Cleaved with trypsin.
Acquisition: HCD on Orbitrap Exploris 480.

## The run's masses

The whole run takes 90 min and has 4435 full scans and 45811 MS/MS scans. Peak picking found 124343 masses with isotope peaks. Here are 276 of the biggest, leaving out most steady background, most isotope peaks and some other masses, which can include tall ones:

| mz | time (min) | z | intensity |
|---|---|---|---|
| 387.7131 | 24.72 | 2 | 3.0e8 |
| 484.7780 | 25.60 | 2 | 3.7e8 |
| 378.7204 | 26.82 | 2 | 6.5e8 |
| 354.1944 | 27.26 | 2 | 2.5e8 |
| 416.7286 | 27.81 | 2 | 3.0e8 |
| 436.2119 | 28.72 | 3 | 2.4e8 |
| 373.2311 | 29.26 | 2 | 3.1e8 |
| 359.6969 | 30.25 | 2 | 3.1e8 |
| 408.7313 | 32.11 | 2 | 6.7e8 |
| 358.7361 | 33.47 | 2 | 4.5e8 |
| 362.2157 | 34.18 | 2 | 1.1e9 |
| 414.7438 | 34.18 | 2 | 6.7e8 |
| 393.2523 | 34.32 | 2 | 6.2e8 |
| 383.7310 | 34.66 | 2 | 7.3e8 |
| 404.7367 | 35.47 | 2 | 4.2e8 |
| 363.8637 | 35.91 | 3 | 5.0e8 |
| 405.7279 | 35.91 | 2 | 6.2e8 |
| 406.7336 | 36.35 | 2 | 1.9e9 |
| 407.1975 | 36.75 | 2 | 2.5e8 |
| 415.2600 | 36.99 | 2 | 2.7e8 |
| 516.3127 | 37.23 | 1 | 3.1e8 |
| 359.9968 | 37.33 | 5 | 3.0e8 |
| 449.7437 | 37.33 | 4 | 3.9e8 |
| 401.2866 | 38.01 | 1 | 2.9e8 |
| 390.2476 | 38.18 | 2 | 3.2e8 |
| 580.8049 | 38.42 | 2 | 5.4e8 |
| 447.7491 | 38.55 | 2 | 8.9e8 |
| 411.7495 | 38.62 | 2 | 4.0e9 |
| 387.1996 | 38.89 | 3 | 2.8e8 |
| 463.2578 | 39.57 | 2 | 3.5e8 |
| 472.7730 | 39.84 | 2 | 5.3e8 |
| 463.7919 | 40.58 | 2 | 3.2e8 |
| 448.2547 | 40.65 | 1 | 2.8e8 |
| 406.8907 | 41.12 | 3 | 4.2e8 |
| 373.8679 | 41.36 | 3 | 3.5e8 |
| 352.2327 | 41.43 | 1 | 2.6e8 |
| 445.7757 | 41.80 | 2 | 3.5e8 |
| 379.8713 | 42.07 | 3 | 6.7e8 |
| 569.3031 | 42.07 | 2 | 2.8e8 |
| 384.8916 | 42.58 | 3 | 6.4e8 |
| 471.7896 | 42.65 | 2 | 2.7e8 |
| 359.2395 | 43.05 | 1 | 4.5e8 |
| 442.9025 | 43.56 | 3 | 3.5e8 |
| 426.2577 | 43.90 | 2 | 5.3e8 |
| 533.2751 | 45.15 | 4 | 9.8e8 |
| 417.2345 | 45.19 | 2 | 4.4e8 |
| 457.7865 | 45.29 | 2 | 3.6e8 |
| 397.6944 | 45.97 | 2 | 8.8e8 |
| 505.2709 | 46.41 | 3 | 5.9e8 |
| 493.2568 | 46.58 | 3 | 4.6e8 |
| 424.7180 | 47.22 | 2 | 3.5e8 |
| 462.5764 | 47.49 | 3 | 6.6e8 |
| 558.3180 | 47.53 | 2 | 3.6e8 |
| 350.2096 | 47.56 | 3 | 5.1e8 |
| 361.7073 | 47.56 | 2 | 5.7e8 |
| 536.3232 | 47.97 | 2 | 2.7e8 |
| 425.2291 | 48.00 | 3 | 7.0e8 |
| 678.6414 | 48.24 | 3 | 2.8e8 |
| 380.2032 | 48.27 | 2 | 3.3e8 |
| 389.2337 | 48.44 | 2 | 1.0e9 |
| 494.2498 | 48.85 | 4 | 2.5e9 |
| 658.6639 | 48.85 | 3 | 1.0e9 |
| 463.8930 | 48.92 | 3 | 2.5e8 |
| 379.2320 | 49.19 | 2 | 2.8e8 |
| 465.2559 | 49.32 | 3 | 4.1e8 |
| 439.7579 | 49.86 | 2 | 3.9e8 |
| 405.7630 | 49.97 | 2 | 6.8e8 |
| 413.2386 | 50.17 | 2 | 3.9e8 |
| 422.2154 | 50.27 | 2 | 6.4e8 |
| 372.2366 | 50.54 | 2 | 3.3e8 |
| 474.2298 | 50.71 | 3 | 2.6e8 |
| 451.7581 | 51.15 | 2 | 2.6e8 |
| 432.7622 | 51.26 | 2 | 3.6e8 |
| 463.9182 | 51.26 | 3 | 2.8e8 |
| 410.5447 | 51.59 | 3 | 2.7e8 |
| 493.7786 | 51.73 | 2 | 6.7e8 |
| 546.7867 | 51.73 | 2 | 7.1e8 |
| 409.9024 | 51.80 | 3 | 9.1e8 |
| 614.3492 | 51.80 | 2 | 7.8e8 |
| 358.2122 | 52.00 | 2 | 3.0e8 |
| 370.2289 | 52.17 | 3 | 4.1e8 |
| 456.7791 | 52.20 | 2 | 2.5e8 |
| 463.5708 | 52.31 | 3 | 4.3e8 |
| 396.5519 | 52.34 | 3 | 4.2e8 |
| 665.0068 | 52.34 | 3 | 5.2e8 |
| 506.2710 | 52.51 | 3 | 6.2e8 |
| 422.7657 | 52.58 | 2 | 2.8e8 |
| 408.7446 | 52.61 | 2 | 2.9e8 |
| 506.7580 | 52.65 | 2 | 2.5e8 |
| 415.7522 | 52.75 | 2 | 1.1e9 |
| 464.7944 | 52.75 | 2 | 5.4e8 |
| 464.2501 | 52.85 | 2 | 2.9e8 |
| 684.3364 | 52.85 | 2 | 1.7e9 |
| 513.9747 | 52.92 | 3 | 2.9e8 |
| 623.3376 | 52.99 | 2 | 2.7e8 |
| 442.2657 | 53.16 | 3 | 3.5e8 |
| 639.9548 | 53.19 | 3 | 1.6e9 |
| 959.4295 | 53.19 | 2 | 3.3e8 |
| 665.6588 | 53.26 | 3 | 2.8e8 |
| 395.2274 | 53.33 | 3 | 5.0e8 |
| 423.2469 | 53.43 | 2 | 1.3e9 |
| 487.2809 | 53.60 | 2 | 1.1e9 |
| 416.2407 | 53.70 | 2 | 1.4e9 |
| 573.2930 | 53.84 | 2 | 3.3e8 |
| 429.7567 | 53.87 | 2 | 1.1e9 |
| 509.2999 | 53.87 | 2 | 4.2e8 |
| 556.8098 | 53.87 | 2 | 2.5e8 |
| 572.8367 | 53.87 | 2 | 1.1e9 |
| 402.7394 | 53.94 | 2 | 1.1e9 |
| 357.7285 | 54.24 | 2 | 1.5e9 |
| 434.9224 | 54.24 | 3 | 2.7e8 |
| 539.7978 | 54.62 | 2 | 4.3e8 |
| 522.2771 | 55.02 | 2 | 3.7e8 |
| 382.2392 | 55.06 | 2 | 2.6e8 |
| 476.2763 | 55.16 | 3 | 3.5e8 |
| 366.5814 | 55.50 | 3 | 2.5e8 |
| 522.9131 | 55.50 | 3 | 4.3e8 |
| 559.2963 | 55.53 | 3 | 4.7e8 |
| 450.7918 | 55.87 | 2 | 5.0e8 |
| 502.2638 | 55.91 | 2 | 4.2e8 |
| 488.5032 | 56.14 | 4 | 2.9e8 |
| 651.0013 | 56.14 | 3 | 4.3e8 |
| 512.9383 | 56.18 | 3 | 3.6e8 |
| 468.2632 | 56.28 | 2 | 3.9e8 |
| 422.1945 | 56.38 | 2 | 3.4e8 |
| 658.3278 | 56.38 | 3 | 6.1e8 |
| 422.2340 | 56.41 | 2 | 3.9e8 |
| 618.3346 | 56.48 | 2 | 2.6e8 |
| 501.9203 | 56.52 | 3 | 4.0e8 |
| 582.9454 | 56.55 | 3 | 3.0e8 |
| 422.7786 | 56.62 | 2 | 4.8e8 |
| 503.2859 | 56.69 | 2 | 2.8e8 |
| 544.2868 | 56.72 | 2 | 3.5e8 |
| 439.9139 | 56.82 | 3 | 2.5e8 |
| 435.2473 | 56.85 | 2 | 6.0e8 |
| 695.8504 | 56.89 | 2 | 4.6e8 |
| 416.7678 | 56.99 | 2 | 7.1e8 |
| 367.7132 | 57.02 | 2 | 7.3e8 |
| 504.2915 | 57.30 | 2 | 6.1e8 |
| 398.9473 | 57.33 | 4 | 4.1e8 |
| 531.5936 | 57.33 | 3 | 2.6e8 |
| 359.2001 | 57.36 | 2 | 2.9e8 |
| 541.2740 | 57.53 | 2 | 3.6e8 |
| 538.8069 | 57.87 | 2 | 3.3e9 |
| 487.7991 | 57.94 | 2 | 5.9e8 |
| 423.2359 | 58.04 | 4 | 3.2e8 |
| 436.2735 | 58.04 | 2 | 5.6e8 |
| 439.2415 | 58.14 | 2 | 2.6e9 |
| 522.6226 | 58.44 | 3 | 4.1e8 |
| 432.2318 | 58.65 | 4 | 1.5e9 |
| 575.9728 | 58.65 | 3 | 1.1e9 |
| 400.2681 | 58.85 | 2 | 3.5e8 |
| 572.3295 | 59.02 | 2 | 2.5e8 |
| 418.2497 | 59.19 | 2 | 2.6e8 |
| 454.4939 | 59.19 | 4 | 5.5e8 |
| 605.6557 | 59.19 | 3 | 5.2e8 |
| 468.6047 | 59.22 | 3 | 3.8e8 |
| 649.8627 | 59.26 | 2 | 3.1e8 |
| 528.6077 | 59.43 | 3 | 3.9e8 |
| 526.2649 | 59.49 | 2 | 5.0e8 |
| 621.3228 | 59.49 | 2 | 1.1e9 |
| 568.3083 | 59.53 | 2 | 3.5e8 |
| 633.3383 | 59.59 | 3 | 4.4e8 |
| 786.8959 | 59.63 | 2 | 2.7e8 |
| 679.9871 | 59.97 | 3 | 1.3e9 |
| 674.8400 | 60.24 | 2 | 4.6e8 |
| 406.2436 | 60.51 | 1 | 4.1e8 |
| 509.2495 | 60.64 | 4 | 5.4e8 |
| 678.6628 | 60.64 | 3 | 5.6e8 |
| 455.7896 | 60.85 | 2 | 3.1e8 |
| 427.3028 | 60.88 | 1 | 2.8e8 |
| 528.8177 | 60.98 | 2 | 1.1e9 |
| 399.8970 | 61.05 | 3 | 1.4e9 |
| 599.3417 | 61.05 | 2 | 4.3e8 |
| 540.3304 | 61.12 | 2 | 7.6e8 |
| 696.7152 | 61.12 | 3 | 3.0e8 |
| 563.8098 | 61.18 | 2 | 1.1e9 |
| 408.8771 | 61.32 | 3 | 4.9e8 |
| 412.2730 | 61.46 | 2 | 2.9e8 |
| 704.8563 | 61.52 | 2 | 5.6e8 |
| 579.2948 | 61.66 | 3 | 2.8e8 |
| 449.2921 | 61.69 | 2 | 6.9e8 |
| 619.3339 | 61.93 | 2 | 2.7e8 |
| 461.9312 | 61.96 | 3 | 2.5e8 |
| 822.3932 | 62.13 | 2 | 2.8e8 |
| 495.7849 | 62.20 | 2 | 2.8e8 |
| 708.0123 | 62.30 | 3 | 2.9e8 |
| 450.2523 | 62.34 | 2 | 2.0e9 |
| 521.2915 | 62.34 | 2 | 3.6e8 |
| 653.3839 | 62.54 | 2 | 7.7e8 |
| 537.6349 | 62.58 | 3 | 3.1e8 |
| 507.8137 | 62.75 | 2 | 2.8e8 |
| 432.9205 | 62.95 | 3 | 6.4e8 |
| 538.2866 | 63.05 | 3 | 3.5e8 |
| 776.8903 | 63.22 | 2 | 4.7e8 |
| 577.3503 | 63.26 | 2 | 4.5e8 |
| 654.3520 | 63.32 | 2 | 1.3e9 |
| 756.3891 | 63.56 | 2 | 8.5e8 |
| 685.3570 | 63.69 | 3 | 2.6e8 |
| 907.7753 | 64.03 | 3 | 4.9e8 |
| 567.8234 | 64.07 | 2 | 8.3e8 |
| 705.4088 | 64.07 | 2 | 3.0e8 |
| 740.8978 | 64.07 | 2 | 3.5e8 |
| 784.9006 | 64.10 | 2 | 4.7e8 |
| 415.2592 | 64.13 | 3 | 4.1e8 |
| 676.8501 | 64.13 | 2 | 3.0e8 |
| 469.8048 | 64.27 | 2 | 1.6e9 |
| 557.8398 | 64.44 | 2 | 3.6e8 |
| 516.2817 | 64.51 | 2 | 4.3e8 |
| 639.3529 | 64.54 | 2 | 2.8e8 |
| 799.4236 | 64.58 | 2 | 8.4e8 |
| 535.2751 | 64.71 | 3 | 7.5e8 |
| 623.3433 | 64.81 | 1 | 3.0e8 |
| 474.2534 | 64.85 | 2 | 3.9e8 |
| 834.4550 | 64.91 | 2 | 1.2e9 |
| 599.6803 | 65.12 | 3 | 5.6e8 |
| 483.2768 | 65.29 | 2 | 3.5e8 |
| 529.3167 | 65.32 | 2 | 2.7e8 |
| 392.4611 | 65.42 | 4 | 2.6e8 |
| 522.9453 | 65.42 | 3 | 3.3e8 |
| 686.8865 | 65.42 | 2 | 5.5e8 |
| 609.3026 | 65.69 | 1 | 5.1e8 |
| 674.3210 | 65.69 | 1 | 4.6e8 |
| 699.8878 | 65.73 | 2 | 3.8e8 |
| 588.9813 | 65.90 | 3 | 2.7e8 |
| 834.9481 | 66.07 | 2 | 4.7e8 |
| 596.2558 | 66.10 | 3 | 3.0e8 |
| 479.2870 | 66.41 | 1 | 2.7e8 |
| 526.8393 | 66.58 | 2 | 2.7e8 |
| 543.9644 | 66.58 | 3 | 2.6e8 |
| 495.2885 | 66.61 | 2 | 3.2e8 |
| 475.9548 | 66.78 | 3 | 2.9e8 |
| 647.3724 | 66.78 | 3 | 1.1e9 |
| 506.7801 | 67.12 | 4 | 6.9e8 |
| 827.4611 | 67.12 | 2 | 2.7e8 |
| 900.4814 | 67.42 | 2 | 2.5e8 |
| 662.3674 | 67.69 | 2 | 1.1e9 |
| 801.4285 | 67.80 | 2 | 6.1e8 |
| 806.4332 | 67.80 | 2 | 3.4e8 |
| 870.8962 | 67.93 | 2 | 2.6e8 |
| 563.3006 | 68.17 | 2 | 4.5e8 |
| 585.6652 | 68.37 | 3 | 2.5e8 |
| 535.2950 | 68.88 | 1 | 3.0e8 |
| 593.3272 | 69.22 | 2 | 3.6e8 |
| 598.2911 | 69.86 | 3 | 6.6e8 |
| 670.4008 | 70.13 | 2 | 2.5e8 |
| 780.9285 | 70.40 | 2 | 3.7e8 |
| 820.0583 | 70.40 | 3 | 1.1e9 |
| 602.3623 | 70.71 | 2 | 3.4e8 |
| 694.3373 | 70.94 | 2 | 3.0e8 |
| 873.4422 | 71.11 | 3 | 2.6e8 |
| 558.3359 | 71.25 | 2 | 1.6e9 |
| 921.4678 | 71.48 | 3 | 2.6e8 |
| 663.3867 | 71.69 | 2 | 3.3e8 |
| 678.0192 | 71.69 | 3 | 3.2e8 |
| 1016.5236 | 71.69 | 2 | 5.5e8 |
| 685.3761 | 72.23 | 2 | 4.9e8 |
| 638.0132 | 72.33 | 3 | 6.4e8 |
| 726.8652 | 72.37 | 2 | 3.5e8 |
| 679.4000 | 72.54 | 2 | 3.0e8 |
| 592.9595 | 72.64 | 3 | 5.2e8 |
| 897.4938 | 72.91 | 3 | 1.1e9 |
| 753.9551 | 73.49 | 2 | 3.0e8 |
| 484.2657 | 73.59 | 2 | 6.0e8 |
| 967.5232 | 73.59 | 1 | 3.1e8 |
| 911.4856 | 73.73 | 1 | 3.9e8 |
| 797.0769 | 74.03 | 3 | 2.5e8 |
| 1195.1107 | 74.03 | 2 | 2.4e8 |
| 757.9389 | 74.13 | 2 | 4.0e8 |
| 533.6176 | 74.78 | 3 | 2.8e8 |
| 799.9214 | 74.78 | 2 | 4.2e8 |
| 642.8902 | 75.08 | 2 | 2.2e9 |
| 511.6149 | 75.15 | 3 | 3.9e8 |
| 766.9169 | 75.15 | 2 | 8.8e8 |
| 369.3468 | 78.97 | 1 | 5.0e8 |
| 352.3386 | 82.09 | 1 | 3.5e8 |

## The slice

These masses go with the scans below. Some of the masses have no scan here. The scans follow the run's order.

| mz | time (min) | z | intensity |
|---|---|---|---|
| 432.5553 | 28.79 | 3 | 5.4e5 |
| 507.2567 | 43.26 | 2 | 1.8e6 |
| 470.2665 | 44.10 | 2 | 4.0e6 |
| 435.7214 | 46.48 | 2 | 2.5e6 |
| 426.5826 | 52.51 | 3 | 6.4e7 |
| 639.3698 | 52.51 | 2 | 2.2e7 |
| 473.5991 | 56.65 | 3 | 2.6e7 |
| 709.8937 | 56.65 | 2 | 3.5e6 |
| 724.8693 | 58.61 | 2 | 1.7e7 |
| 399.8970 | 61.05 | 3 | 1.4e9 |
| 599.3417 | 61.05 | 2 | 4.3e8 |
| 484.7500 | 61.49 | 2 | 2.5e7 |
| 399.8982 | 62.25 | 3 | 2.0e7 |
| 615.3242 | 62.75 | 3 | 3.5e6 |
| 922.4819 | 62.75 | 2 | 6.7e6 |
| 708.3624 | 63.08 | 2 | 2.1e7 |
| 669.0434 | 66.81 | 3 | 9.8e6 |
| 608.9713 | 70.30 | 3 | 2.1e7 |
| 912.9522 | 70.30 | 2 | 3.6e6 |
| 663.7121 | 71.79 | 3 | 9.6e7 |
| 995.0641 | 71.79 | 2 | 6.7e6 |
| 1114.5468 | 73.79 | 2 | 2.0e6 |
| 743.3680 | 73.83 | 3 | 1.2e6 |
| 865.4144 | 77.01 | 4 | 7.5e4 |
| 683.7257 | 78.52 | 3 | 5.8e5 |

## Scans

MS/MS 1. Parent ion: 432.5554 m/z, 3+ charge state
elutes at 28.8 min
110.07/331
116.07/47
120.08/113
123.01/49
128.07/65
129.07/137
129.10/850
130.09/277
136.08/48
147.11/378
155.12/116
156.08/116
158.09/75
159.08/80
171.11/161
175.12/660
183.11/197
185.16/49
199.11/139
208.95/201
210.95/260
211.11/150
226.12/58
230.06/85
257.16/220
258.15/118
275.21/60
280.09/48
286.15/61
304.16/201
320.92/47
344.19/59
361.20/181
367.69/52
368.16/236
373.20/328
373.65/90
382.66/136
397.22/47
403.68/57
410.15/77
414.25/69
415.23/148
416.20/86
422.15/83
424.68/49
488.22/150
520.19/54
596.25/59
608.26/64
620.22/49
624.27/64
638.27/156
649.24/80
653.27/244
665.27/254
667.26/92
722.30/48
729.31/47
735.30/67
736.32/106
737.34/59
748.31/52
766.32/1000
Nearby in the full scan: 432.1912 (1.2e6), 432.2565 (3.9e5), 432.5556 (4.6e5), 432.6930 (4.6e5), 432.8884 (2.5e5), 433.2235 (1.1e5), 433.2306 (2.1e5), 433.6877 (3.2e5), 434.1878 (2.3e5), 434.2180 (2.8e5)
Best hit: unassigned

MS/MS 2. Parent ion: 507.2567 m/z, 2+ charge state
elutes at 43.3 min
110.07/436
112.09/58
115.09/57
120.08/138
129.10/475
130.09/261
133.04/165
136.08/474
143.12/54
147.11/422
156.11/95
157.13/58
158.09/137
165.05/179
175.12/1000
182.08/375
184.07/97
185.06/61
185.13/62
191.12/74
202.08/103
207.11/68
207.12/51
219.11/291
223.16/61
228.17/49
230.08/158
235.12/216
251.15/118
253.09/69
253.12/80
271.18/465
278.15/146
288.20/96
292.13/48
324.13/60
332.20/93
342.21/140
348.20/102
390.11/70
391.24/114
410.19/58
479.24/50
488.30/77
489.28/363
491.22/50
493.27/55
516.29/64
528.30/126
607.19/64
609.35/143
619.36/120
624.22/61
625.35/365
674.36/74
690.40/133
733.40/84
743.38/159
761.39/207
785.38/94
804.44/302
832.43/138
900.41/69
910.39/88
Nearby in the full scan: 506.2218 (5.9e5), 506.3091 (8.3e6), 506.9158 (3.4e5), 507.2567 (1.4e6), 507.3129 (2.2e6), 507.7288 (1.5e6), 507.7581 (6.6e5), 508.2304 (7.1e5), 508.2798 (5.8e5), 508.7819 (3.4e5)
Best hit: RPVYTGSAY (fair, 70%)
Peaks accounted for:
immonium R-NH3: 112.09
immonium Y: 136.08
y1: 182.08
y2: 253.12
a4: 488.30
b4: 516.29
b6: 674.36
a7: 733.40
b7-H2O: 743.38
b7: 761.39
a8: 804.44
b8: 832.43

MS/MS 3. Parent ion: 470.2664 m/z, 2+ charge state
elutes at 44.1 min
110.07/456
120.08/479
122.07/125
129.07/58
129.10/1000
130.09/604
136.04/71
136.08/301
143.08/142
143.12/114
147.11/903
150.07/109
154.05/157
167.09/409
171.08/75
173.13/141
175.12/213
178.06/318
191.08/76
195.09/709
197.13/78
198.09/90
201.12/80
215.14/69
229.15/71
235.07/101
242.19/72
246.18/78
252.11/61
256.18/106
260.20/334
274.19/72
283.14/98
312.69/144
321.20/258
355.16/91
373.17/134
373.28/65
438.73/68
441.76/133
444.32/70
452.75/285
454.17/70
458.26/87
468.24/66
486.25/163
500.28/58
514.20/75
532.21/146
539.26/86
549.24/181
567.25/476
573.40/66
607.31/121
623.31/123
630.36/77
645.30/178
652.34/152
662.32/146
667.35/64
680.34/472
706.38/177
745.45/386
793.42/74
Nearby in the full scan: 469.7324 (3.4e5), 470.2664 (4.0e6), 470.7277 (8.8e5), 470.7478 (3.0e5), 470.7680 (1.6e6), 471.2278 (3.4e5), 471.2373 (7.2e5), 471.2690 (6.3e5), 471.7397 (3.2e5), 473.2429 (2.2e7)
Best hit: GHGDSLLIK (firm, 99%)
Peaks accounted for:
immonium H: 110.07
y1-H2O: 129.10
y1-NH3: 130.09
y1: 147.11
a2: 167.09
int(SL-CO): 173.13
b2: 195.09
int(SL): 201.12
y2-H2O: 242.19
b3: 252.11
y2: 260.20
int(GDSL): 373.17
y3: 373.28
y8++: 441.76
b5: 454.17
a6: 539.26
b6-H2O: 549.24
b6: 567.25
y5: 573.40
a7: 652.34
b7-H2O: 662.32
b7: 680.34
y7: 745.45
b8: 793.42

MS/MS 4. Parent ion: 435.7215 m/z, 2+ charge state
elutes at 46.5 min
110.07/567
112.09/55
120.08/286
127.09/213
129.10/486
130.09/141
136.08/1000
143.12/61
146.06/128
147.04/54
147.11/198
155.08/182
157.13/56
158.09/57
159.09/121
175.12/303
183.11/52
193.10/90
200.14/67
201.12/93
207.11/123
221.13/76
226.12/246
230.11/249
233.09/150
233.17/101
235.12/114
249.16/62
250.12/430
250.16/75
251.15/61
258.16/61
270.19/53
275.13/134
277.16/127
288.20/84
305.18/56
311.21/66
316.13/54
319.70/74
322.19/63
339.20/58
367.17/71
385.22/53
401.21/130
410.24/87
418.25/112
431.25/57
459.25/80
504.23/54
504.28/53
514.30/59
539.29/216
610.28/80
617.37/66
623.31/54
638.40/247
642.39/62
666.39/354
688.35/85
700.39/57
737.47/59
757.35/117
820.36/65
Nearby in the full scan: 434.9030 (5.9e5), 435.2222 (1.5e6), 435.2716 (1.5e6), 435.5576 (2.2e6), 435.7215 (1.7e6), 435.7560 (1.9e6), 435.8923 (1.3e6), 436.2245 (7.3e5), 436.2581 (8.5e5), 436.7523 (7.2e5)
Best hit: IFNYADK (tentative, 60%)
Peaks accounted for:
immonium F: 120.08
y1-H2O: 129.10
y1-NH3: 130.09
immonium Y: 136.08
y1: 147.11
a2: 233.17
y5: 610.28
y6: 757.35

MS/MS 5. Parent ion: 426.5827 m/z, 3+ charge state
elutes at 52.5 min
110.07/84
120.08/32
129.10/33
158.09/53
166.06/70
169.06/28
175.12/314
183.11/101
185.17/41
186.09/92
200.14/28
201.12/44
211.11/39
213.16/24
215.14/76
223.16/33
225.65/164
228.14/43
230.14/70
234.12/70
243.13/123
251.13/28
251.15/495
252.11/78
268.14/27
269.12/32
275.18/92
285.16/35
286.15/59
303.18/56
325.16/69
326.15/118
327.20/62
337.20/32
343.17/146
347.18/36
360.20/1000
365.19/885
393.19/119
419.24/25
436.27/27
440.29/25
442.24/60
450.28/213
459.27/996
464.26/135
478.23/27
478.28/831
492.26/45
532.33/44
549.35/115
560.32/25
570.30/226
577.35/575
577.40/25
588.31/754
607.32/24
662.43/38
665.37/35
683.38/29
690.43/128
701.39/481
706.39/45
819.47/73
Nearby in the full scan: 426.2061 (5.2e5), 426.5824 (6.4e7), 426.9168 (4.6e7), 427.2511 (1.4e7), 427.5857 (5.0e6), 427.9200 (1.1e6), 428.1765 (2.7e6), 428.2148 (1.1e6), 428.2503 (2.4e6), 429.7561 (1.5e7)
Best hit: IHNIVLEVGQR (firm, 99%)
Peaks accounted for:
immonium H: 110.07
y1-NH3: 158.09
y1: 175.12
int(IV-CO): 185.17
int(GQ): 186.09
int(NI-CO): 200.14
int(IV): 213.16
int(LE-CO): 215.14
a2: 223.16
int(NI): 228.14
y4++: 230.14
int(LE): 243.13
b2: 251.15
int(HN): 252.11
int(VGQ): 285.16
y2-NH3: 286.15
y2: 303.18
int(NIV): 327.20
a3: 337.20
y3-NH3: 343.17
b3-H2O: 347.18
y3: 360.20
b3: 365.19
int(NIVL): 440.29
y4-NH3: 442.24
a4: 450.28
y4: 459.27
int(HNIV): 464.26
b4: 478.28
a5: 549.35
b5-NH3: 560.32
y5-H2O: 570.30
b5: 577.35
y5: 588.31
a6: 662.43
y6-H2O: 683.38
b6: 690.43
y6: 701.39
b7: 819.47

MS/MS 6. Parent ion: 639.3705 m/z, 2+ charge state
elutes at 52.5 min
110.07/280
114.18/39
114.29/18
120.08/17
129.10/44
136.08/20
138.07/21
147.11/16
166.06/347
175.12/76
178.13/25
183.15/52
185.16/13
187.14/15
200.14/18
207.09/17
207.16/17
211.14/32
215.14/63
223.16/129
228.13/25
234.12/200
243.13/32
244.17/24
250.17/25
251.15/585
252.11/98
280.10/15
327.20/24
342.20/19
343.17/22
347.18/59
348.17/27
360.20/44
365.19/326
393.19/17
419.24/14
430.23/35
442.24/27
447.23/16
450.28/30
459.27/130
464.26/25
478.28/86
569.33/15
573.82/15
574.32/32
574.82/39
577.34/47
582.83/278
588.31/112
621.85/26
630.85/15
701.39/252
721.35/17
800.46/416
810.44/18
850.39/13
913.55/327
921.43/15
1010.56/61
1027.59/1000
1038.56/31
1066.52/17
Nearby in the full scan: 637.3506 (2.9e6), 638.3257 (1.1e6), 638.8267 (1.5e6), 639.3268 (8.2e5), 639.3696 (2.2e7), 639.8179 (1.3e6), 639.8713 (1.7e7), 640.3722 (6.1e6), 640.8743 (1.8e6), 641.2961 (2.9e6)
Same neutral mass as scan 5, at another charge and at about the same time. Recurring here: scan 5's b3, b4, b5, y1, y3, y4, y5 and y6.
Best hit: IHNIVLEVGQR (firm, 99%)
Peaks accounted for:
immonium H: 110.07
y1: 175.12
int(NI-CO): 200.14
int(LE-CO): 215.14
a2: 223.16
int(NI): 228.13
int(LE): 243.13
b2: 251.15
int(HN): 252.11
int(NIV): 327.20
int(VLE): 342.20
y3-NH3: 343.17
b3-H2O: 347.18
b3-NH3: 348.17
y3: 360.20
b3: 365.19
y4-NH3: 442.24
a4: 450.28
y4: 459.27
int(HNIV): 464.26
b4: 478.28
y10-H2O++: 573.82
y10-NH3++: 574.32
y10-NH3++ iso1: 574.82
b5: 577.34
y10++: 582.83
y5: 588.31
precursor-NH3++: 630.85
y6: 701.39
y7: 800.46
y8: 913.55
y9-NH3: 1010.56
y9: 1027.59

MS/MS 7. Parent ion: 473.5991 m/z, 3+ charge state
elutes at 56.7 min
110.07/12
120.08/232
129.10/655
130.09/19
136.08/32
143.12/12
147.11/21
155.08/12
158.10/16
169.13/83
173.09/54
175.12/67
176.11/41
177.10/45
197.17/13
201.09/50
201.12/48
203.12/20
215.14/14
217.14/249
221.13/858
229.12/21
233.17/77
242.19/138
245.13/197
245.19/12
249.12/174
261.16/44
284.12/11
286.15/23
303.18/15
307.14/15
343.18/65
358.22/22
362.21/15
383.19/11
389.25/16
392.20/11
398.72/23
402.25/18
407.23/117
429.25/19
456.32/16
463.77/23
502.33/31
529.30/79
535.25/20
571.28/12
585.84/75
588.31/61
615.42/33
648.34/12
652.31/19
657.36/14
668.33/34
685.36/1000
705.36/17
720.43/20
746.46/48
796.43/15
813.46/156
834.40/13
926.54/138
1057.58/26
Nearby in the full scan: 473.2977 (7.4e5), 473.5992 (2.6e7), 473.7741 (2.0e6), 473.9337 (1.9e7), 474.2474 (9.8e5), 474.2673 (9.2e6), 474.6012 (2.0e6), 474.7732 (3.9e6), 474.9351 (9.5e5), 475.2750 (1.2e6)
Best hit: TFIMLKPDAVQR (firm, 99%)
Peaks accounted for:
immonium F: 120.08
y1: 175.12
int(IM-CO): 217.14
a2: 221.13
int(FI-CO): 233.17
int(LK): 242.19
int(IM): 245.13
b2: 249.12
int(FI): 261.16
int(PDA): 284.12
y2-NH3: 286.15
y2: 303.18
y6++: 343.18
int(IML): 358.22
b3: 362.21
int(PDAV): 383.19
int(FIM): 392.20
y7-NH3++: 398.72
y3: 402.25
y7++: 407.23
y8++: 463.77
y9++: 529.30
y5-NH3: 571.28
y10++: 585.84
y5: 588.31
y6-NH3: 668.33
y6: 685.36
y7-NH3: 796.43
y7: 813.46
y8: 926.54
y9: 1057.58

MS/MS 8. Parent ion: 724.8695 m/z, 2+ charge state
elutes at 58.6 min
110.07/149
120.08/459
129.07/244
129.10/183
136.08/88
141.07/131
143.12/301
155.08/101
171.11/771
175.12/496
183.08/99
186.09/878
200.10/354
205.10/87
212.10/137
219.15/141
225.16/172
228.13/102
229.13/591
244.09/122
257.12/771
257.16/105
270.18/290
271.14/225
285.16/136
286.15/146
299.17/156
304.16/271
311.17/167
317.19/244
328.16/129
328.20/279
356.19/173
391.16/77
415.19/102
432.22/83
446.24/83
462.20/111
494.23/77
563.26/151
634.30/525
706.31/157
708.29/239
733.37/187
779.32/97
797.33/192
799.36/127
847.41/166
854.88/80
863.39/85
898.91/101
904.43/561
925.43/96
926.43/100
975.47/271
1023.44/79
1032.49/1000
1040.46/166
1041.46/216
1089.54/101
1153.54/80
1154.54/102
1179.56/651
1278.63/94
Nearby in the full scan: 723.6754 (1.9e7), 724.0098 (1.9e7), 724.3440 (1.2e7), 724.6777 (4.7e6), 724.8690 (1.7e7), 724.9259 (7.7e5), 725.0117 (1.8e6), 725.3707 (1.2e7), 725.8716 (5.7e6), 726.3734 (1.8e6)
Best hit: VAVFGAGNVAMDAAR (firm, 99%)
Peaks accounted for:
immonium F: 120.08
int(GA): 129.07
a2: 143.12
b2: 171.11
y1: 175.12
int(GAG): 186.09
int(FG): 205.10
y2-NH3: 229.13
b3: 270.18
int(GNV): 271.14
int(NVA): 285.16
y3: 317.19
y4-NH3: 415.19
y4: 432.22
y5: 563.26
y6: 634.30
y7: 733.37
y8: 847.41
y9: 904.43
y10: 975.47
y11: 1032.49
y12: 1179.56
y13: 1278.63

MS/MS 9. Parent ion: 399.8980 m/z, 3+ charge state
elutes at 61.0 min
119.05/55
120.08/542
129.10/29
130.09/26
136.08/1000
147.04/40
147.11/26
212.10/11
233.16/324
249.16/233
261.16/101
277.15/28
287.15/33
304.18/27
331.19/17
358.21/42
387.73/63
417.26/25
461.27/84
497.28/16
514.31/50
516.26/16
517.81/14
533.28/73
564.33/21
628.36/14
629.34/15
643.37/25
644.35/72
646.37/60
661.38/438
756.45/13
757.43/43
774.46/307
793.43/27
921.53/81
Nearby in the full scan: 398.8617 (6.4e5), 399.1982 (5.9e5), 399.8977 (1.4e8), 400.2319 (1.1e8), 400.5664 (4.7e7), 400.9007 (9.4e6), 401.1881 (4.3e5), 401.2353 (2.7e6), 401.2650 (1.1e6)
Best hit: LYFKRVPM(ox)K (fair, 65%)
Peaks accounted for:
immonium F: 120.08
y1-H2O: 129.10
y1-NH3: 130.09
immonium Y: 136.08
y1: 147.11
a2: 249.16
b2: 277.15
y6++: 387.73
y7++: 461.27
y5-NH3: 629.34
y5: 646.37
y6-NH3: 757.43
y6: 774.46
y7: 921.53

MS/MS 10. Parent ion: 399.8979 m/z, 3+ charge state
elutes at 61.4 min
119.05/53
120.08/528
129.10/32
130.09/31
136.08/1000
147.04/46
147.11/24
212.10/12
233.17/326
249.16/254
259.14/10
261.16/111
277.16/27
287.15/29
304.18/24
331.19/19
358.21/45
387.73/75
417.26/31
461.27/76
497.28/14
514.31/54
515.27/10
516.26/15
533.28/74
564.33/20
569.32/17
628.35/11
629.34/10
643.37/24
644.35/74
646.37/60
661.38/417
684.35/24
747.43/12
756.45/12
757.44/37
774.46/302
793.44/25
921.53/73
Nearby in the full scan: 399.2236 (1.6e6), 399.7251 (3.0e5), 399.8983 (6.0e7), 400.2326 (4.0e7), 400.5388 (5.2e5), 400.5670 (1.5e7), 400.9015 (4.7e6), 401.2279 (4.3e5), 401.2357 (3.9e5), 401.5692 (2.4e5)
Best hit: LYFKRVPM(ox)K (tentative, 60%)
Peaks accounted for:
immonium F: 120.08
y1-H2O: 129.10
y1-NH3: 130.09
immonium Y: 136.08
y1: 147.11
a2: 249.16
b2-H2O: 259.14
b2: 277.16
y6++: 387.73
y7++: 461.27
y5-NH3: 629.34
y5: 646.37
y6-NH3: 757.44
y6: 774.46
y7: 921.53

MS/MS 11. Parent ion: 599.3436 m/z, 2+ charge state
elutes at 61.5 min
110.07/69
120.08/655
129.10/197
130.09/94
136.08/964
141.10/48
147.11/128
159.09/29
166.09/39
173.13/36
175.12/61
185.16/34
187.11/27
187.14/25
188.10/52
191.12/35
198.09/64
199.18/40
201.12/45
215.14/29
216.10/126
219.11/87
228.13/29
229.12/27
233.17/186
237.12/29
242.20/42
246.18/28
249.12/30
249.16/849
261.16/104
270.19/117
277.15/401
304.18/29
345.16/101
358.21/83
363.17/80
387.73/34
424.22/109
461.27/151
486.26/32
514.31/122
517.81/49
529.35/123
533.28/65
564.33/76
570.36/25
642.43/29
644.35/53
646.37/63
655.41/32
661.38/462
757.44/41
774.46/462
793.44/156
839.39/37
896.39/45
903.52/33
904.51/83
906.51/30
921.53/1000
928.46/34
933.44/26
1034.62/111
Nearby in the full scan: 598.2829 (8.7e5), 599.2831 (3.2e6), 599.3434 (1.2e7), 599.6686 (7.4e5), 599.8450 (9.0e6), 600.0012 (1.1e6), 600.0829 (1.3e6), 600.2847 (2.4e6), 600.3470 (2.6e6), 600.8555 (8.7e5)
Best hit: LYFKRVPM(ox)K (tentative, 40%) or YLFKRVPM(ox)K (speculative, 10%)
Peaks accounted for (best match):
immonium F: 120.08
y1-H2O: 129.10
y1-NH3: 130.09
immonium Y: 136.08
y1: 147.11
y4-NH3++: 237.12
a2: 249.16
b2: 277.15
y6++: 387.73
b3: 424.22
y7++: 461.27
y5: 646.37
y6-NH3: 757.44
y6: 774.46
y7-NH3: 904.51
y7: 921.53

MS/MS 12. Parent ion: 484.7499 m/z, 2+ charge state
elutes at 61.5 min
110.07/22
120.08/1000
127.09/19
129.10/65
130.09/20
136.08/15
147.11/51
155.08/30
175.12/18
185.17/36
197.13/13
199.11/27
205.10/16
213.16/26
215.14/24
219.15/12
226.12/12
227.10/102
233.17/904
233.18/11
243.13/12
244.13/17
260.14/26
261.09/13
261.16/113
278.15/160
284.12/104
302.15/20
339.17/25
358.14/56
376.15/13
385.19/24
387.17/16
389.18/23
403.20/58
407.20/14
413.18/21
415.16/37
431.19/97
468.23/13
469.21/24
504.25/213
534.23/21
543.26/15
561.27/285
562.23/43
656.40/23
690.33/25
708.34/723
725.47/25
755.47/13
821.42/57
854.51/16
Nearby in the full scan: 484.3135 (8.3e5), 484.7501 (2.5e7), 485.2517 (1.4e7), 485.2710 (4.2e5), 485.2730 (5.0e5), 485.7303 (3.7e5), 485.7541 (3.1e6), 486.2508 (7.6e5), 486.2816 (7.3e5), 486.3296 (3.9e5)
Best hit: FIFGPEMK (firm, 99%)
Peaks accounted for:
immonium F: 120.08
int(GP-CO): 127.09
y1-H2O: 129.10
y1-NH3: 130.09
y1: 147.11
int(GP): 155.08
int(PE-CO): 199.11
int(FG): 205.10
int(PE): 227.10
a2: 233.17
y2-H2O: 260.14
int(EM): 261.09
b2: 261.16
y2: 278.15
int(GPE): 284.12
int(FGP): 302.15
int(PEM): 358.14
y3-H2O: 389.18
y3: 407.20
int(GPEM): 415.16
int(FGPE): 431.19
y4: 504.25
y5-H2O: 543.26
y5: 561.27
y6-H2O: 690.33
y6: 708.34
y7: 821.42

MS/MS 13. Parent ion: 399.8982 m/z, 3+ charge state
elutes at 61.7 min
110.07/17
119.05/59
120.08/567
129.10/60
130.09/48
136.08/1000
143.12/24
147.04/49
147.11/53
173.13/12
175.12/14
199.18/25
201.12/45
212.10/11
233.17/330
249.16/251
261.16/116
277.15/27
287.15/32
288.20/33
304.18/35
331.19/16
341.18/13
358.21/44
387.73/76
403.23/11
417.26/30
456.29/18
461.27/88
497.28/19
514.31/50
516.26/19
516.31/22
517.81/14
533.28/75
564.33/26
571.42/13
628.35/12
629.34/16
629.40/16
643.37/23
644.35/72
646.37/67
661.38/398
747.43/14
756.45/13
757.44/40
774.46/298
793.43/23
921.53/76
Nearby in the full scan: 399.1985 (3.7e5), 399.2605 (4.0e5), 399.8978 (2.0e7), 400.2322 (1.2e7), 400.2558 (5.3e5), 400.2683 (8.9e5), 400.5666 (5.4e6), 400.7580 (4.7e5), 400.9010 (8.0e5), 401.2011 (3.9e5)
Best hit: LYFKRVPM(ox)K (tentative, 55%)
Peaks accounted for:
immonium F: 120.08
y1-H2O: 129.10
y1-NH3: 130.09
immonium Y: 136.08
y1: 147.11
a2: 249.16
b2: 277.15
y6++: 387.73
y7++: 461.27
y5-NH3: 629.34
y5: 646.37
y6-NH3: 757.44
y6: 774.46
y7: 921.53

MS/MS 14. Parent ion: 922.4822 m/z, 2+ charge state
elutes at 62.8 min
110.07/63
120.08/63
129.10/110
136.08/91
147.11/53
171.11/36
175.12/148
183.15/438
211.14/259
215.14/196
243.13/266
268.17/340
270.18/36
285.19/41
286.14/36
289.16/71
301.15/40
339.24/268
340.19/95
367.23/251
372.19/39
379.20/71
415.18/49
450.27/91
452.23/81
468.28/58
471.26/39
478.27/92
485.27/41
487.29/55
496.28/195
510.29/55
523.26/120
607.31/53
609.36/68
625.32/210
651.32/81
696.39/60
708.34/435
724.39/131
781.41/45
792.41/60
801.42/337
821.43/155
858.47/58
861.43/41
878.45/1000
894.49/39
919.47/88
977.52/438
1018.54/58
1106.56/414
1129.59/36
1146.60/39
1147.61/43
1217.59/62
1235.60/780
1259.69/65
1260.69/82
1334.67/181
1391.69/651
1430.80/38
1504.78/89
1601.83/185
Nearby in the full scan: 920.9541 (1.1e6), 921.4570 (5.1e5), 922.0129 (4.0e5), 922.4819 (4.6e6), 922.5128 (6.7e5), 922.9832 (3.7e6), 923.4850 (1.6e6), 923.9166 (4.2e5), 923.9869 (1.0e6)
Best hit: IEPLGVEEVGLGQAYNR (firm, 99%)
Peaks accounted for:
immonium Y: 136.08
int(LG): 171.11
y1: 175.12
int(PL-CO): 183.15
int(PL): 211.14
a2: 215.14
b2: 243.13
int(PLG): 268.17
int(LGV): 270.18
int(GVE): 286.14
y2: 289.16
b3: 340.19
int(PLGV): 367.23
int(GVEE): 415.18
y3: 452.23
int(PLGVE): 496.28
b5: 510.29
y4: 523.26
b6: 609.36
int(PLGVEE): 625.32
y5: 651.32
y6: 708.34
y15-H2O++: 792.41
y15++: 801.42
y7: 821.43
y8-NH3: 861.43
y8: 878.45
y9: 977.52
y10: 1106.56
y11-H2O: 1217.59
y11: 1235.60
y12: 1334.67
y13: 1391.69
y14: 1504.78
y15: 1601.83
Further peaks fit a co-eluting peptide: LSGGVAVIQVGAATETELK/2 at m/z 922.01, with y1 147.11, b6 485.27, y9 919.47, y10 1018.54, y11 1146.60, y12 1259.69

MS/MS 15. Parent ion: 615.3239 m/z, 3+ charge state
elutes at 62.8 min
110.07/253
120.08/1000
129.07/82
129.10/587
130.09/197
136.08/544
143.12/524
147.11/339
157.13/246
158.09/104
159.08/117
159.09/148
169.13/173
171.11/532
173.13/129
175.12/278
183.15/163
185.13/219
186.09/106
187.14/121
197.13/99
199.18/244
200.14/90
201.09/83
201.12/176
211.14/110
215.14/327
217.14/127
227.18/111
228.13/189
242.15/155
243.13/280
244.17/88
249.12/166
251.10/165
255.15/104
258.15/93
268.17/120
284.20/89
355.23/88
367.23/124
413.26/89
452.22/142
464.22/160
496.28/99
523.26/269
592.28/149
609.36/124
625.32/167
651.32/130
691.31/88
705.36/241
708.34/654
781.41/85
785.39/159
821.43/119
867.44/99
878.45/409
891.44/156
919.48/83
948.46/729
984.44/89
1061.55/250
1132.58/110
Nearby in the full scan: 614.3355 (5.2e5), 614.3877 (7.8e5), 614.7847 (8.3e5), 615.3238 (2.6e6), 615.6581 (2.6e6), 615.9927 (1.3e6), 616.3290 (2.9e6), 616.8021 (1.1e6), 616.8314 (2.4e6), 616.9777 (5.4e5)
The same neutral mass as scan 14, in a different charge state and at about the same time. Shared peaks include that scan's b6, y1, y3, y4, y5, y6, y7 and y8.
Best hit: IEPLGVEEVGLGQAYNR (firm, 99%)
Peaks accounted for:
immonium Y: 136.08
y1-NH3: 158.09
y1: 175.12
a2: 215.14
int(GLG): 228.13
b2: 243.13
int(PLG): 268.17
int(PLGV): 367.23
y3: 452.22
int(PLGVE): 496.28
y4: 523.26
b6: 609.36
int(PLGVEE): 625.32
y5: 651.32
y6-NH3: 691.31
y6: 708.34
y7: 821.43
b8: 867.44
y8: 878.45

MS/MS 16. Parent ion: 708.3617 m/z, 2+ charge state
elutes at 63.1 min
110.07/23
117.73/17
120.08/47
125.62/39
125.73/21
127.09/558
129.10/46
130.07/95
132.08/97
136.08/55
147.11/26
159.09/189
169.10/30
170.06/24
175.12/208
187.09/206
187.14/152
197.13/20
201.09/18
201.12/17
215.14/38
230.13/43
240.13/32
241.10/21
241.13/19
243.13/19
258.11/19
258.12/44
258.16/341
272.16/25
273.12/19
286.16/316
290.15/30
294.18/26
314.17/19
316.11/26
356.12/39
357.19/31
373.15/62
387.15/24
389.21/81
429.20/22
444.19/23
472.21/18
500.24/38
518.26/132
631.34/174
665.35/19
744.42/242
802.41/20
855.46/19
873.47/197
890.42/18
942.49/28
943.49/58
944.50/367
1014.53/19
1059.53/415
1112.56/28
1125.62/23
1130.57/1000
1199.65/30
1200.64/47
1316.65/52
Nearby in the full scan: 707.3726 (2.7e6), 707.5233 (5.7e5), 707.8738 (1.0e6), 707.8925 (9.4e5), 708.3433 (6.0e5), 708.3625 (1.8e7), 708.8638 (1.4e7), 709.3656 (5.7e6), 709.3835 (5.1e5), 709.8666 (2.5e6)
Best hit: VWADAELIEVDR (firm, 99%)
Peaks accounted for:
immonium W: 159.09
y1: 175.12
int(AE): 201.09
int(EL-CO): 215.14
int(WA-CO): 230.13
int(EL): 243.13
int(ADA): 258.11
int(WA): 258.12
a2: 258.16
y2-NH3: 273.12
b2: 286.16
y2: 290.15
int(AEL): 314.17
int(DAE): 316.11
b3: 357.19
int(WAD): 373.15
int(ADAE): 387.15
y3: 389.21
int(DAEL): 429.20
int(WADA): 444.19
y4: 518.26
y5: 631.34
y6: 744.42
y7-H2O: 855.46
y7: 873.47
y8: 944.50
y9: 1059.53
y10-H2O: 1112.56
y10: 1130.57
y11: 1316.65

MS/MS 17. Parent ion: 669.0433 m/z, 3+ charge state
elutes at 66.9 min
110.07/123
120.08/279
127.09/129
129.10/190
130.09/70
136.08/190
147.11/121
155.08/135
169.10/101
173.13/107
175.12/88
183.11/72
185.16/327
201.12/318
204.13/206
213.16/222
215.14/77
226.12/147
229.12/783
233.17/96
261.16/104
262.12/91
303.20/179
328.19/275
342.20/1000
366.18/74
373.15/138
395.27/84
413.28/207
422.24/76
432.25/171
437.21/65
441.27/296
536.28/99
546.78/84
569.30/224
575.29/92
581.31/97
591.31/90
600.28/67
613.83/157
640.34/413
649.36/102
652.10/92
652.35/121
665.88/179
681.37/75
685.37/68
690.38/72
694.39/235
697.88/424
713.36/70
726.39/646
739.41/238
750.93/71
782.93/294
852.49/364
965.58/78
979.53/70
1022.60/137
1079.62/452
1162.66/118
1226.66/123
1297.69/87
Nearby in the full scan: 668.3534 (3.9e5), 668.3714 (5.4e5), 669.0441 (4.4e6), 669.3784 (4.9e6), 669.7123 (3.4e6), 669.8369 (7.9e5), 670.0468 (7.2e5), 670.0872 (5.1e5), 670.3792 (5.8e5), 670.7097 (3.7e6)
Best hit: IDLVIGPAM(ox)GGILVAHEVGK (firm, 99%)
Peaks accounted for:
immonium H: 110.07
int(GP-CO): 127.09
y1-H2O: 129.10
y1-NH3: 130.09
y1: 147.11
int(GP): 155.08
int(PA): 169.10
int(LV-CO): 185.16
a2: 201.12
y2: 204.13
int(LV): 213.16
int(GPA): 226.12
b2: 229.12
y3: 303.20
int(DLV): 328.19
b3: 342.20
int(HEV): 366.18
int(GPAM(ox)): 373.15
a4: 413.28
y4: 432.25
int(VAHE): 437.21
b4: 441.27
y5: 569.30
y12++: 613.83
y6: 640.34
y14-CH4SO++: 665.88
y15-CH4SO++: 694.39
y14++: 697.88
y15++: 726.39
y7: 739.41
y16-CH4SO++: 750.93
y16++: 782.93
y8: 852.49
y9: 965.58
y10: 1022.60
y11: 1079.62
y12-CH4SO: 1162.66
y12: 1226.66
y13: 1297.69

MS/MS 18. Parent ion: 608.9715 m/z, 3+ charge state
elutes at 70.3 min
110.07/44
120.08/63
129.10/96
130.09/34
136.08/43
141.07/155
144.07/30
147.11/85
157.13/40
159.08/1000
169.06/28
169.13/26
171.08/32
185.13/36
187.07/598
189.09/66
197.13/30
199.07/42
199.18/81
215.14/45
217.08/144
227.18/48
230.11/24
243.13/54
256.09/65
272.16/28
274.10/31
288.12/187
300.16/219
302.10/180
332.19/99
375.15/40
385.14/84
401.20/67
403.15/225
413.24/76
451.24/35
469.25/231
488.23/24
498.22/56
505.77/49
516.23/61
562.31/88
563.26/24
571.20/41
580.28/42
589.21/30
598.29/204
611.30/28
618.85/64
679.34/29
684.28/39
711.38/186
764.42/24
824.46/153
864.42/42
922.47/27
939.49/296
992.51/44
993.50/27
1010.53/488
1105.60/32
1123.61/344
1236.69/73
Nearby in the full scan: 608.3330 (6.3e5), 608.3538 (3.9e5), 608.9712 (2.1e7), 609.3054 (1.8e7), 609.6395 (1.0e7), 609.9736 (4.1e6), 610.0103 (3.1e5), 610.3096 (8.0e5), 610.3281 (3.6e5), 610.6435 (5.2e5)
Best hit: DADTGEILADLIEHGQK (firm, 99%)
Peaks accounted for:
immonium H: 110.07
y1-H2O: 129.10
y1-NH3: 130.09
y1: 147.11
int(LA-CO): 157.13
a2: 159.08
b2-H2O: 169.06
int(LA): 185.13
b2: 187.07
int(DT-CO): 189.09
int(DT-H2O): 199.07
int(IL-CO): 199.18
int(EI-CO): 215.14
int(DT): 217.08
int(IL): 227.18
int(EI): 243.13
a3: 274.10
int(ADT): 288.12
int(GEI): 300.16
b3: 302.10
y3: 332.19
a4: 375.15
b4-H2O: 385.14
int(TGEI): 401.20
b4: 403.15
int(GEIL): 413.24
y4-H2O: 451.24
y4: 469.25
y9++: 505.77
y10++: 562.31
b6-H2O: 571.20
y5-H2O: 580.28
b6: 589.21
y5: 598.29
y11++: 618.85
b7-H2O: 684.28
y6: 711.38
y7: 824.46
y8-NH3: 922.47
y8: 939.49
y9-H2O: 992.51
y9-NH3: 993.50
y9: 1010.53
y10-H2O: 1105.60
y10: 1123.61
y11: 1236.69

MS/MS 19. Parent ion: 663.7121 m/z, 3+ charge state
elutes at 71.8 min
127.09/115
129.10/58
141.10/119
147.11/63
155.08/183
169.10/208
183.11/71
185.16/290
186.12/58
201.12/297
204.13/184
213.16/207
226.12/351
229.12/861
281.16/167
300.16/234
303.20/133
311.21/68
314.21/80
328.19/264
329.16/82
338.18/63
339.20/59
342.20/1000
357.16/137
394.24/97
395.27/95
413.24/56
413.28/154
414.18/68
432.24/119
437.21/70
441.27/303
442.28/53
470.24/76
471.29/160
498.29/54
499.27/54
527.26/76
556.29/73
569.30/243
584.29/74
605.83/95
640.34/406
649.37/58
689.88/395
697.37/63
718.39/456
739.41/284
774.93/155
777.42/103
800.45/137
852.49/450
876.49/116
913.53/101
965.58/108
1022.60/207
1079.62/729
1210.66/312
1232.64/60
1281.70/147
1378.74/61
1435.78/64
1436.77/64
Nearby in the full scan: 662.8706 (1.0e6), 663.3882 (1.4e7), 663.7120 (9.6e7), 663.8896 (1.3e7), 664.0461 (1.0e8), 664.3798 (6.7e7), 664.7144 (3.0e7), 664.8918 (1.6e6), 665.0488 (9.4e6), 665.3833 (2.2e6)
Against scan 17, this peptide measures about 15.99 Da lighter. Recurring here: scan 17's y4, y5, y6, y7, y8, y9, y10 and y11. Shifted by that mass, divided by the ion's charge: that scan's y12 to 1210.66, y12++ to 605.83, y13 to 1281.70, y14++ to 689.88, y15++ to 718.39.
Best hit: IDLVIGPAMGGILVAHEVGK (firm, 99%)
Peaks accounted for:
int(GP-CO): 127.09
y1-H2O: 129.10
int(PA-CO): 141.10
y1: 147.11
int(GP): 155.08
int(PA): 169.10
int(LV-CO): 185.16
y2-H2O: 186.12
a2: 201.12
y2: 204.13
int(LV): 213.16
int(GPA): 226.12
b2: 229.12
y3: 303.20
a3: 314.21
int(DLV): 328.19
int(IGPA): 339.20
b3: 342.20
int(GPAM): 357.16
a4: 413.28
int(PAMGG): 414.18
y4: 432.24
int(VAHE): 437.21
b4: 441.27
int(PAMGGI): 527.26
y5: 569.30
y12++: 605.83
y6: 640.34
y14++: 689.88
y15++: 718.39
y7: 739.41
y16++: 774.93
y8: 852.49
y9: 965.58
y10: 1022.60
y11: 1079.62
y12: 1210.66
y13: 1281.70
y14: 1378.74
y15: 1435.78
y15 iso1: 1436.77
Further peaks fit a co-eluting peptide: DLALISELPNIK/2 at m/z 663.39, with b3 300.16, b4 413.24, y4 471.29, y7 800.45, y8 913.53

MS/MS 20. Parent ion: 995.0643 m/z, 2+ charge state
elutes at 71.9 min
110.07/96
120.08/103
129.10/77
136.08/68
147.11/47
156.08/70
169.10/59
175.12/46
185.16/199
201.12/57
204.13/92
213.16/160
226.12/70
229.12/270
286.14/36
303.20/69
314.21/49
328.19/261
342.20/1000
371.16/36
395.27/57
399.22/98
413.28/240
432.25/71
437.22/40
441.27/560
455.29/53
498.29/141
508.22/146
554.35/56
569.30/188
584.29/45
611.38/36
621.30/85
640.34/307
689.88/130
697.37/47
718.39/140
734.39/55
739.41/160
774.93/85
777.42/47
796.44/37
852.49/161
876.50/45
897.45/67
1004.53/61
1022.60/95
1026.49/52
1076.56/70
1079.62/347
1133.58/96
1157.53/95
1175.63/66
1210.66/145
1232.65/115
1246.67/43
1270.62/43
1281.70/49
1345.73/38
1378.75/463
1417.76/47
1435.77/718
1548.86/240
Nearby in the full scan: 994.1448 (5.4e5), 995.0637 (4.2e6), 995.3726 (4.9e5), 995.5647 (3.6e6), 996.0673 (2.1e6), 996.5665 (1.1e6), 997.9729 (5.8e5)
Same neutral mass as scan 19, in a different charge state and at about the same time. Shared peaks include scan 19's y11, y12, y13, y14, y14++, y15, y15++ and y16++.
Best hit: IDLVIGPAMGGILVAHEVGK (firm, 99%)
Peaks accounted for:
immonium H: 110.07
y1-H2O: 129.10
y1: 147.11
int(PA): 169.10
int(LV-CO): 185.16
a2: 201.12
y2: 204.13
int(LV): 213.16
int(GPA): 226.12
b2: 229.12
int(EVG): 286.14
y3: 303.20
a3: 314.21
int(DLV): 328.19
b3: 342.20
a4: 413.28
y4: 432.25
int(VAHE): 437.22
b4: 441.27
b5: 554.35
y5: 569.30
b6: 611.38
y6: 640.34
y14++: 689.88
y15++: 718.39
y7: 739.41
y16++: 774.93
y8: 852.49
y10: 1022.60
y11: 1079.62
y12: 1210.66
y13: 1281.70
y14: 1378.75
y15-H2O: 1417.76
y15: 1435.77
y16: 1548.86

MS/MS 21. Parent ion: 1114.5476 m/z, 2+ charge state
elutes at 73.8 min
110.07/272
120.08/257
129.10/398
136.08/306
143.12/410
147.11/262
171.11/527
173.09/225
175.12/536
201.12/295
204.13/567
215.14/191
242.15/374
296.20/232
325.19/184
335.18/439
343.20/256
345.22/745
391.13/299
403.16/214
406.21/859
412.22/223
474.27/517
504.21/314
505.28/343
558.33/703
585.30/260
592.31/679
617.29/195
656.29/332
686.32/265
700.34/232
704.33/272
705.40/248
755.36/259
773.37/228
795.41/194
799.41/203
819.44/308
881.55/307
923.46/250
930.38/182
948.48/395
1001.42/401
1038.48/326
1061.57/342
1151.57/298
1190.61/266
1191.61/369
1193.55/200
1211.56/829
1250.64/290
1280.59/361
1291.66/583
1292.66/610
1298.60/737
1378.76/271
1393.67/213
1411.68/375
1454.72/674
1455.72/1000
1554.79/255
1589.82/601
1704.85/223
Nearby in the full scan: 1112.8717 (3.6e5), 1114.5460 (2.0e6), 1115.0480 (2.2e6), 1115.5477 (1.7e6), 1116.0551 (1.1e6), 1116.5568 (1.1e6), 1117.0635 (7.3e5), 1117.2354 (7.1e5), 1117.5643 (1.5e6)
Best hit: GLATSDEVYTEIENLSVAMGK picked at isotope +1 (firm, 99%)
Peaks accounted for:
y1-H2O: 129.10
immonium Y: 136.08
a2: 143.12
y1: 147.11
b2: 171.11
y2: 204.13
b3: 242.15
b4-H2O: 325.19
y3: 335.18
b4: 343.20
y4: 406.21
b5-H2O: 412.22
y5: 505.28
y6: 592.31
b7-H2O: 656.29
y7: 705.40
b8-H2O: 755.36
b8: 773.37
y8: 819.44
y9: 948.48
y10: 1061.57
y11: 1190.61
y11 iso1: 1191.61
y12: 1291.66
y12 iso1: 1292.66
y13: 1454.72
y13 iso1: 1455.72

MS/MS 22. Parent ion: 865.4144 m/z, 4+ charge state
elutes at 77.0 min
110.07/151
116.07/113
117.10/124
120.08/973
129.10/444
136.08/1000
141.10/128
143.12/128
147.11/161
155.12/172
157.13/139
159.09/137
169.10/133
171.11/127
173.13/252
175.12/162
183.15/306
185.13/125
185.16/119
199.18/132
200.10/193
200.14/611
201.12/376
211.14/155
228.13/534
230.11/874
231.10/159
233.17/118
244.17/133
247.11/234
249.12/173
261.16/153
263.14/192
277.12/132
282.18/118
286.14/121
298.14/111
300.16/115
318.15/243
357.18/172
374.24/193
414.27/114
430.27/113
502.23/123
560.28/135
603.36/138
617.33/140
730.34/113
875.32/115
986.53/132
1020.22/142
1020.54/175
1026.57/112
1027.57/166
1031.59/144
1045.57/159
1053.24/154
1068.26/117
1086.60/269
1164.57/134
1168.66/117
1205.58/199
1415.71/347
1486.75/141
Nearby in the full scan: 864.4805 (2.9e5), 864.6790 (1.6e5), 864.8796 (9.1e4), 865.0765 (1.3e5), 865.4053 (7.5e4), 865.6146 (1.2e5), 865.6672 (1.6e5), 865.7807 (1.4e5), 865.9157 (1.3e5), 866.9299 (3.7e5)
Best hit: no reliable match

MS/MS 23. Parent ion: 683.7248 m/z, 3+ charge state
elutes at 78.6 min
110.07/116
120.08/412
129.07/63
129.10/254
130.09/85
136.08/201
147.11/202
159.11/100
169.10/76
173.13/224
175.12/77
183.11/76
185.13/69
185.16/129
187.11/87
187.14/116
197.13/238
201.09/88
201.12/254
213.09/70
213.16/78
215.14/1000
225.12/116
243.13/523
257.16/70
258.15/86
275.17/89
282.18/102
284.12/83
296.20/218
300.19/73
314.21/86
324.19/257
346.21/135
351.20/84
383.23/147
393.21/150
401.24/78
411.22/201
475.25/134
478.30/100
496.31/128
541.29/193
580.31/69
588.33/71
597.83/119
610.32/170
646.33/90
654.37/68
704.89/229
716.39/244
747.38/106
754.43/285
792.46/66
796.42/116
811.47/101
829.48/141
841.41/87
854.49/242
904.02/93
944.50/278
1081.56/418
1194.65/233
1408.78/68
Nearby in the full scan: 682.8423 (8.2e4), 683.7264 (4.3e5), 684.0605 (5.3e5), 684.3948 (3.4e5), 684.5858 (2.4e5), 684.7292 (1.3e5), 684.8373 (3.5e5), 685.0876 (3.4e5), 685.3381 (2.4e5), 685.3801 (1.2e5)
Best hit: ELVSIVTILHDIGAIEAQK (firm, 99%)
Peaks accounted for:
immonium H: 110.07
int(GA): 129.07
y1-H2O: 129.10
y1-NH3: 130.09
y1: 147.11
int(VS-CO): 159.11
int(VS-H2O): 169.10
int(SI-CO): 173.13
int(SI-H2O): 183.11
int(AI): 185.13
int(LV-CO): 185.16
int(VS): 187.11
int(EA): 201.09
int(SI): 201.12
int(LV): 213.16
a2: 215.14
b2-H2O: 225.12
b2: 243.13
y2-H2O: 257.16
y2-NH3: 258.15
y2: 275.17
int(LVS-H2O): 282.18
int(LVS): 300.19
a3: 314.21
b3-H2O: 324.19
y3: 346.21
int(SIVT): 401.24
b4-H2O: 411.22
y4: 475.25
y10++: 541.29
y5: 588.33
y11++: 597.83
y12++: 654.37
y13++: 704.89
y7: 716.39
y14++: 754.43
y8-H2O: 811.47
y8: 829.48
y16++: 854.49
y17++: 904.02
y9: 944.50
y10: 1081.56
y11: 1194.65
y13: 1408.78

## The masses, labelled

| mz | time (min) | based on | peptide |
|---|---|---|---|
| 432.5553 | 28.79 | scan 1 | unlabelled |
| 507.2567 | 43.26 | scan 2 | RPVYTGSAY (uncertain) |
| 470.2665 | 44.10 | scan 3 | GHGDSLLIK |
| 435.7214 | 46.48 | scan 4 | IFNYADK (uncertain) |
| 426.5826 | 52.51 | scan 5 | IHNIVLEVGQR |
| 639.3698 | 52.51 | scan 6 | IHNIVLEVGQR |
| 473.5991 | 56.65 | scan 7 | TFIMLKPDAVQR |
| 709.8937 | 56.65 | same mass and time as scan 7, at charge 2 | TFIMLKPDAVQR |
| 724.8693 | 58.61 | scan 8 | VAVFGAGNVAMDAAR |
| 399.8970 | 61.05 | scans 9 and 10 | LYFKRVPM(ox)K (uncertain) |
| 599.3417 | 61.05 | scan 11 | LYFKRVPM(ox)K (only a guess) |
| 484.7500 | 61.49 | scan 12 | FIFGPEMK |
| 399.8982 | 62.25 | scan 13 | LYFKRVPM(ox)K (uncertain) |
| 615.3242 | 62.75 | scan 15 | IEPLGVEEVGLGQAYNR |
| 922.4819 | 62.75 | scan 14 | IEPLGVEEVGLGQAYNR |
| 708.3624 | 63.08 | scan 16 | VWADAELIEVDR |
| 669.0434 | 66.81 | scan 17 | IDLVIGPAM(ox)GGILVAHEVGK |
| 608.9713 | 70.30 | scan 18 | DADTGEILADLIEHGQK |
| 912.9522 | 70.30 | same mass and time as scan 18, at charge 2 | DADTGEILADLIEHGQK |
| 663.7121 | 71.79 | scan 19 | IDLVIGPAMGGILVAHEVGK |
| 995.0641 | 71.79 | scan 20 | IDLVIGPAMGGILVAHEVGK |
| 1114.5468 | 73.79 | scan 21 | GLATSDEVYTEIENLSVAMGK picked at isotope +1 |
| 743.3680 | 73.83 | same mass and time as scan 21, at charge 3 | GLATSDEVYTEIENLSVAMGK picked at isotope +1 |
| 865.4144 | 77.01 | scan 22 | unlabelled |
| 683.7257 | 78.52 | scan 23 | ELVSIVTILHDIGAIEAQK |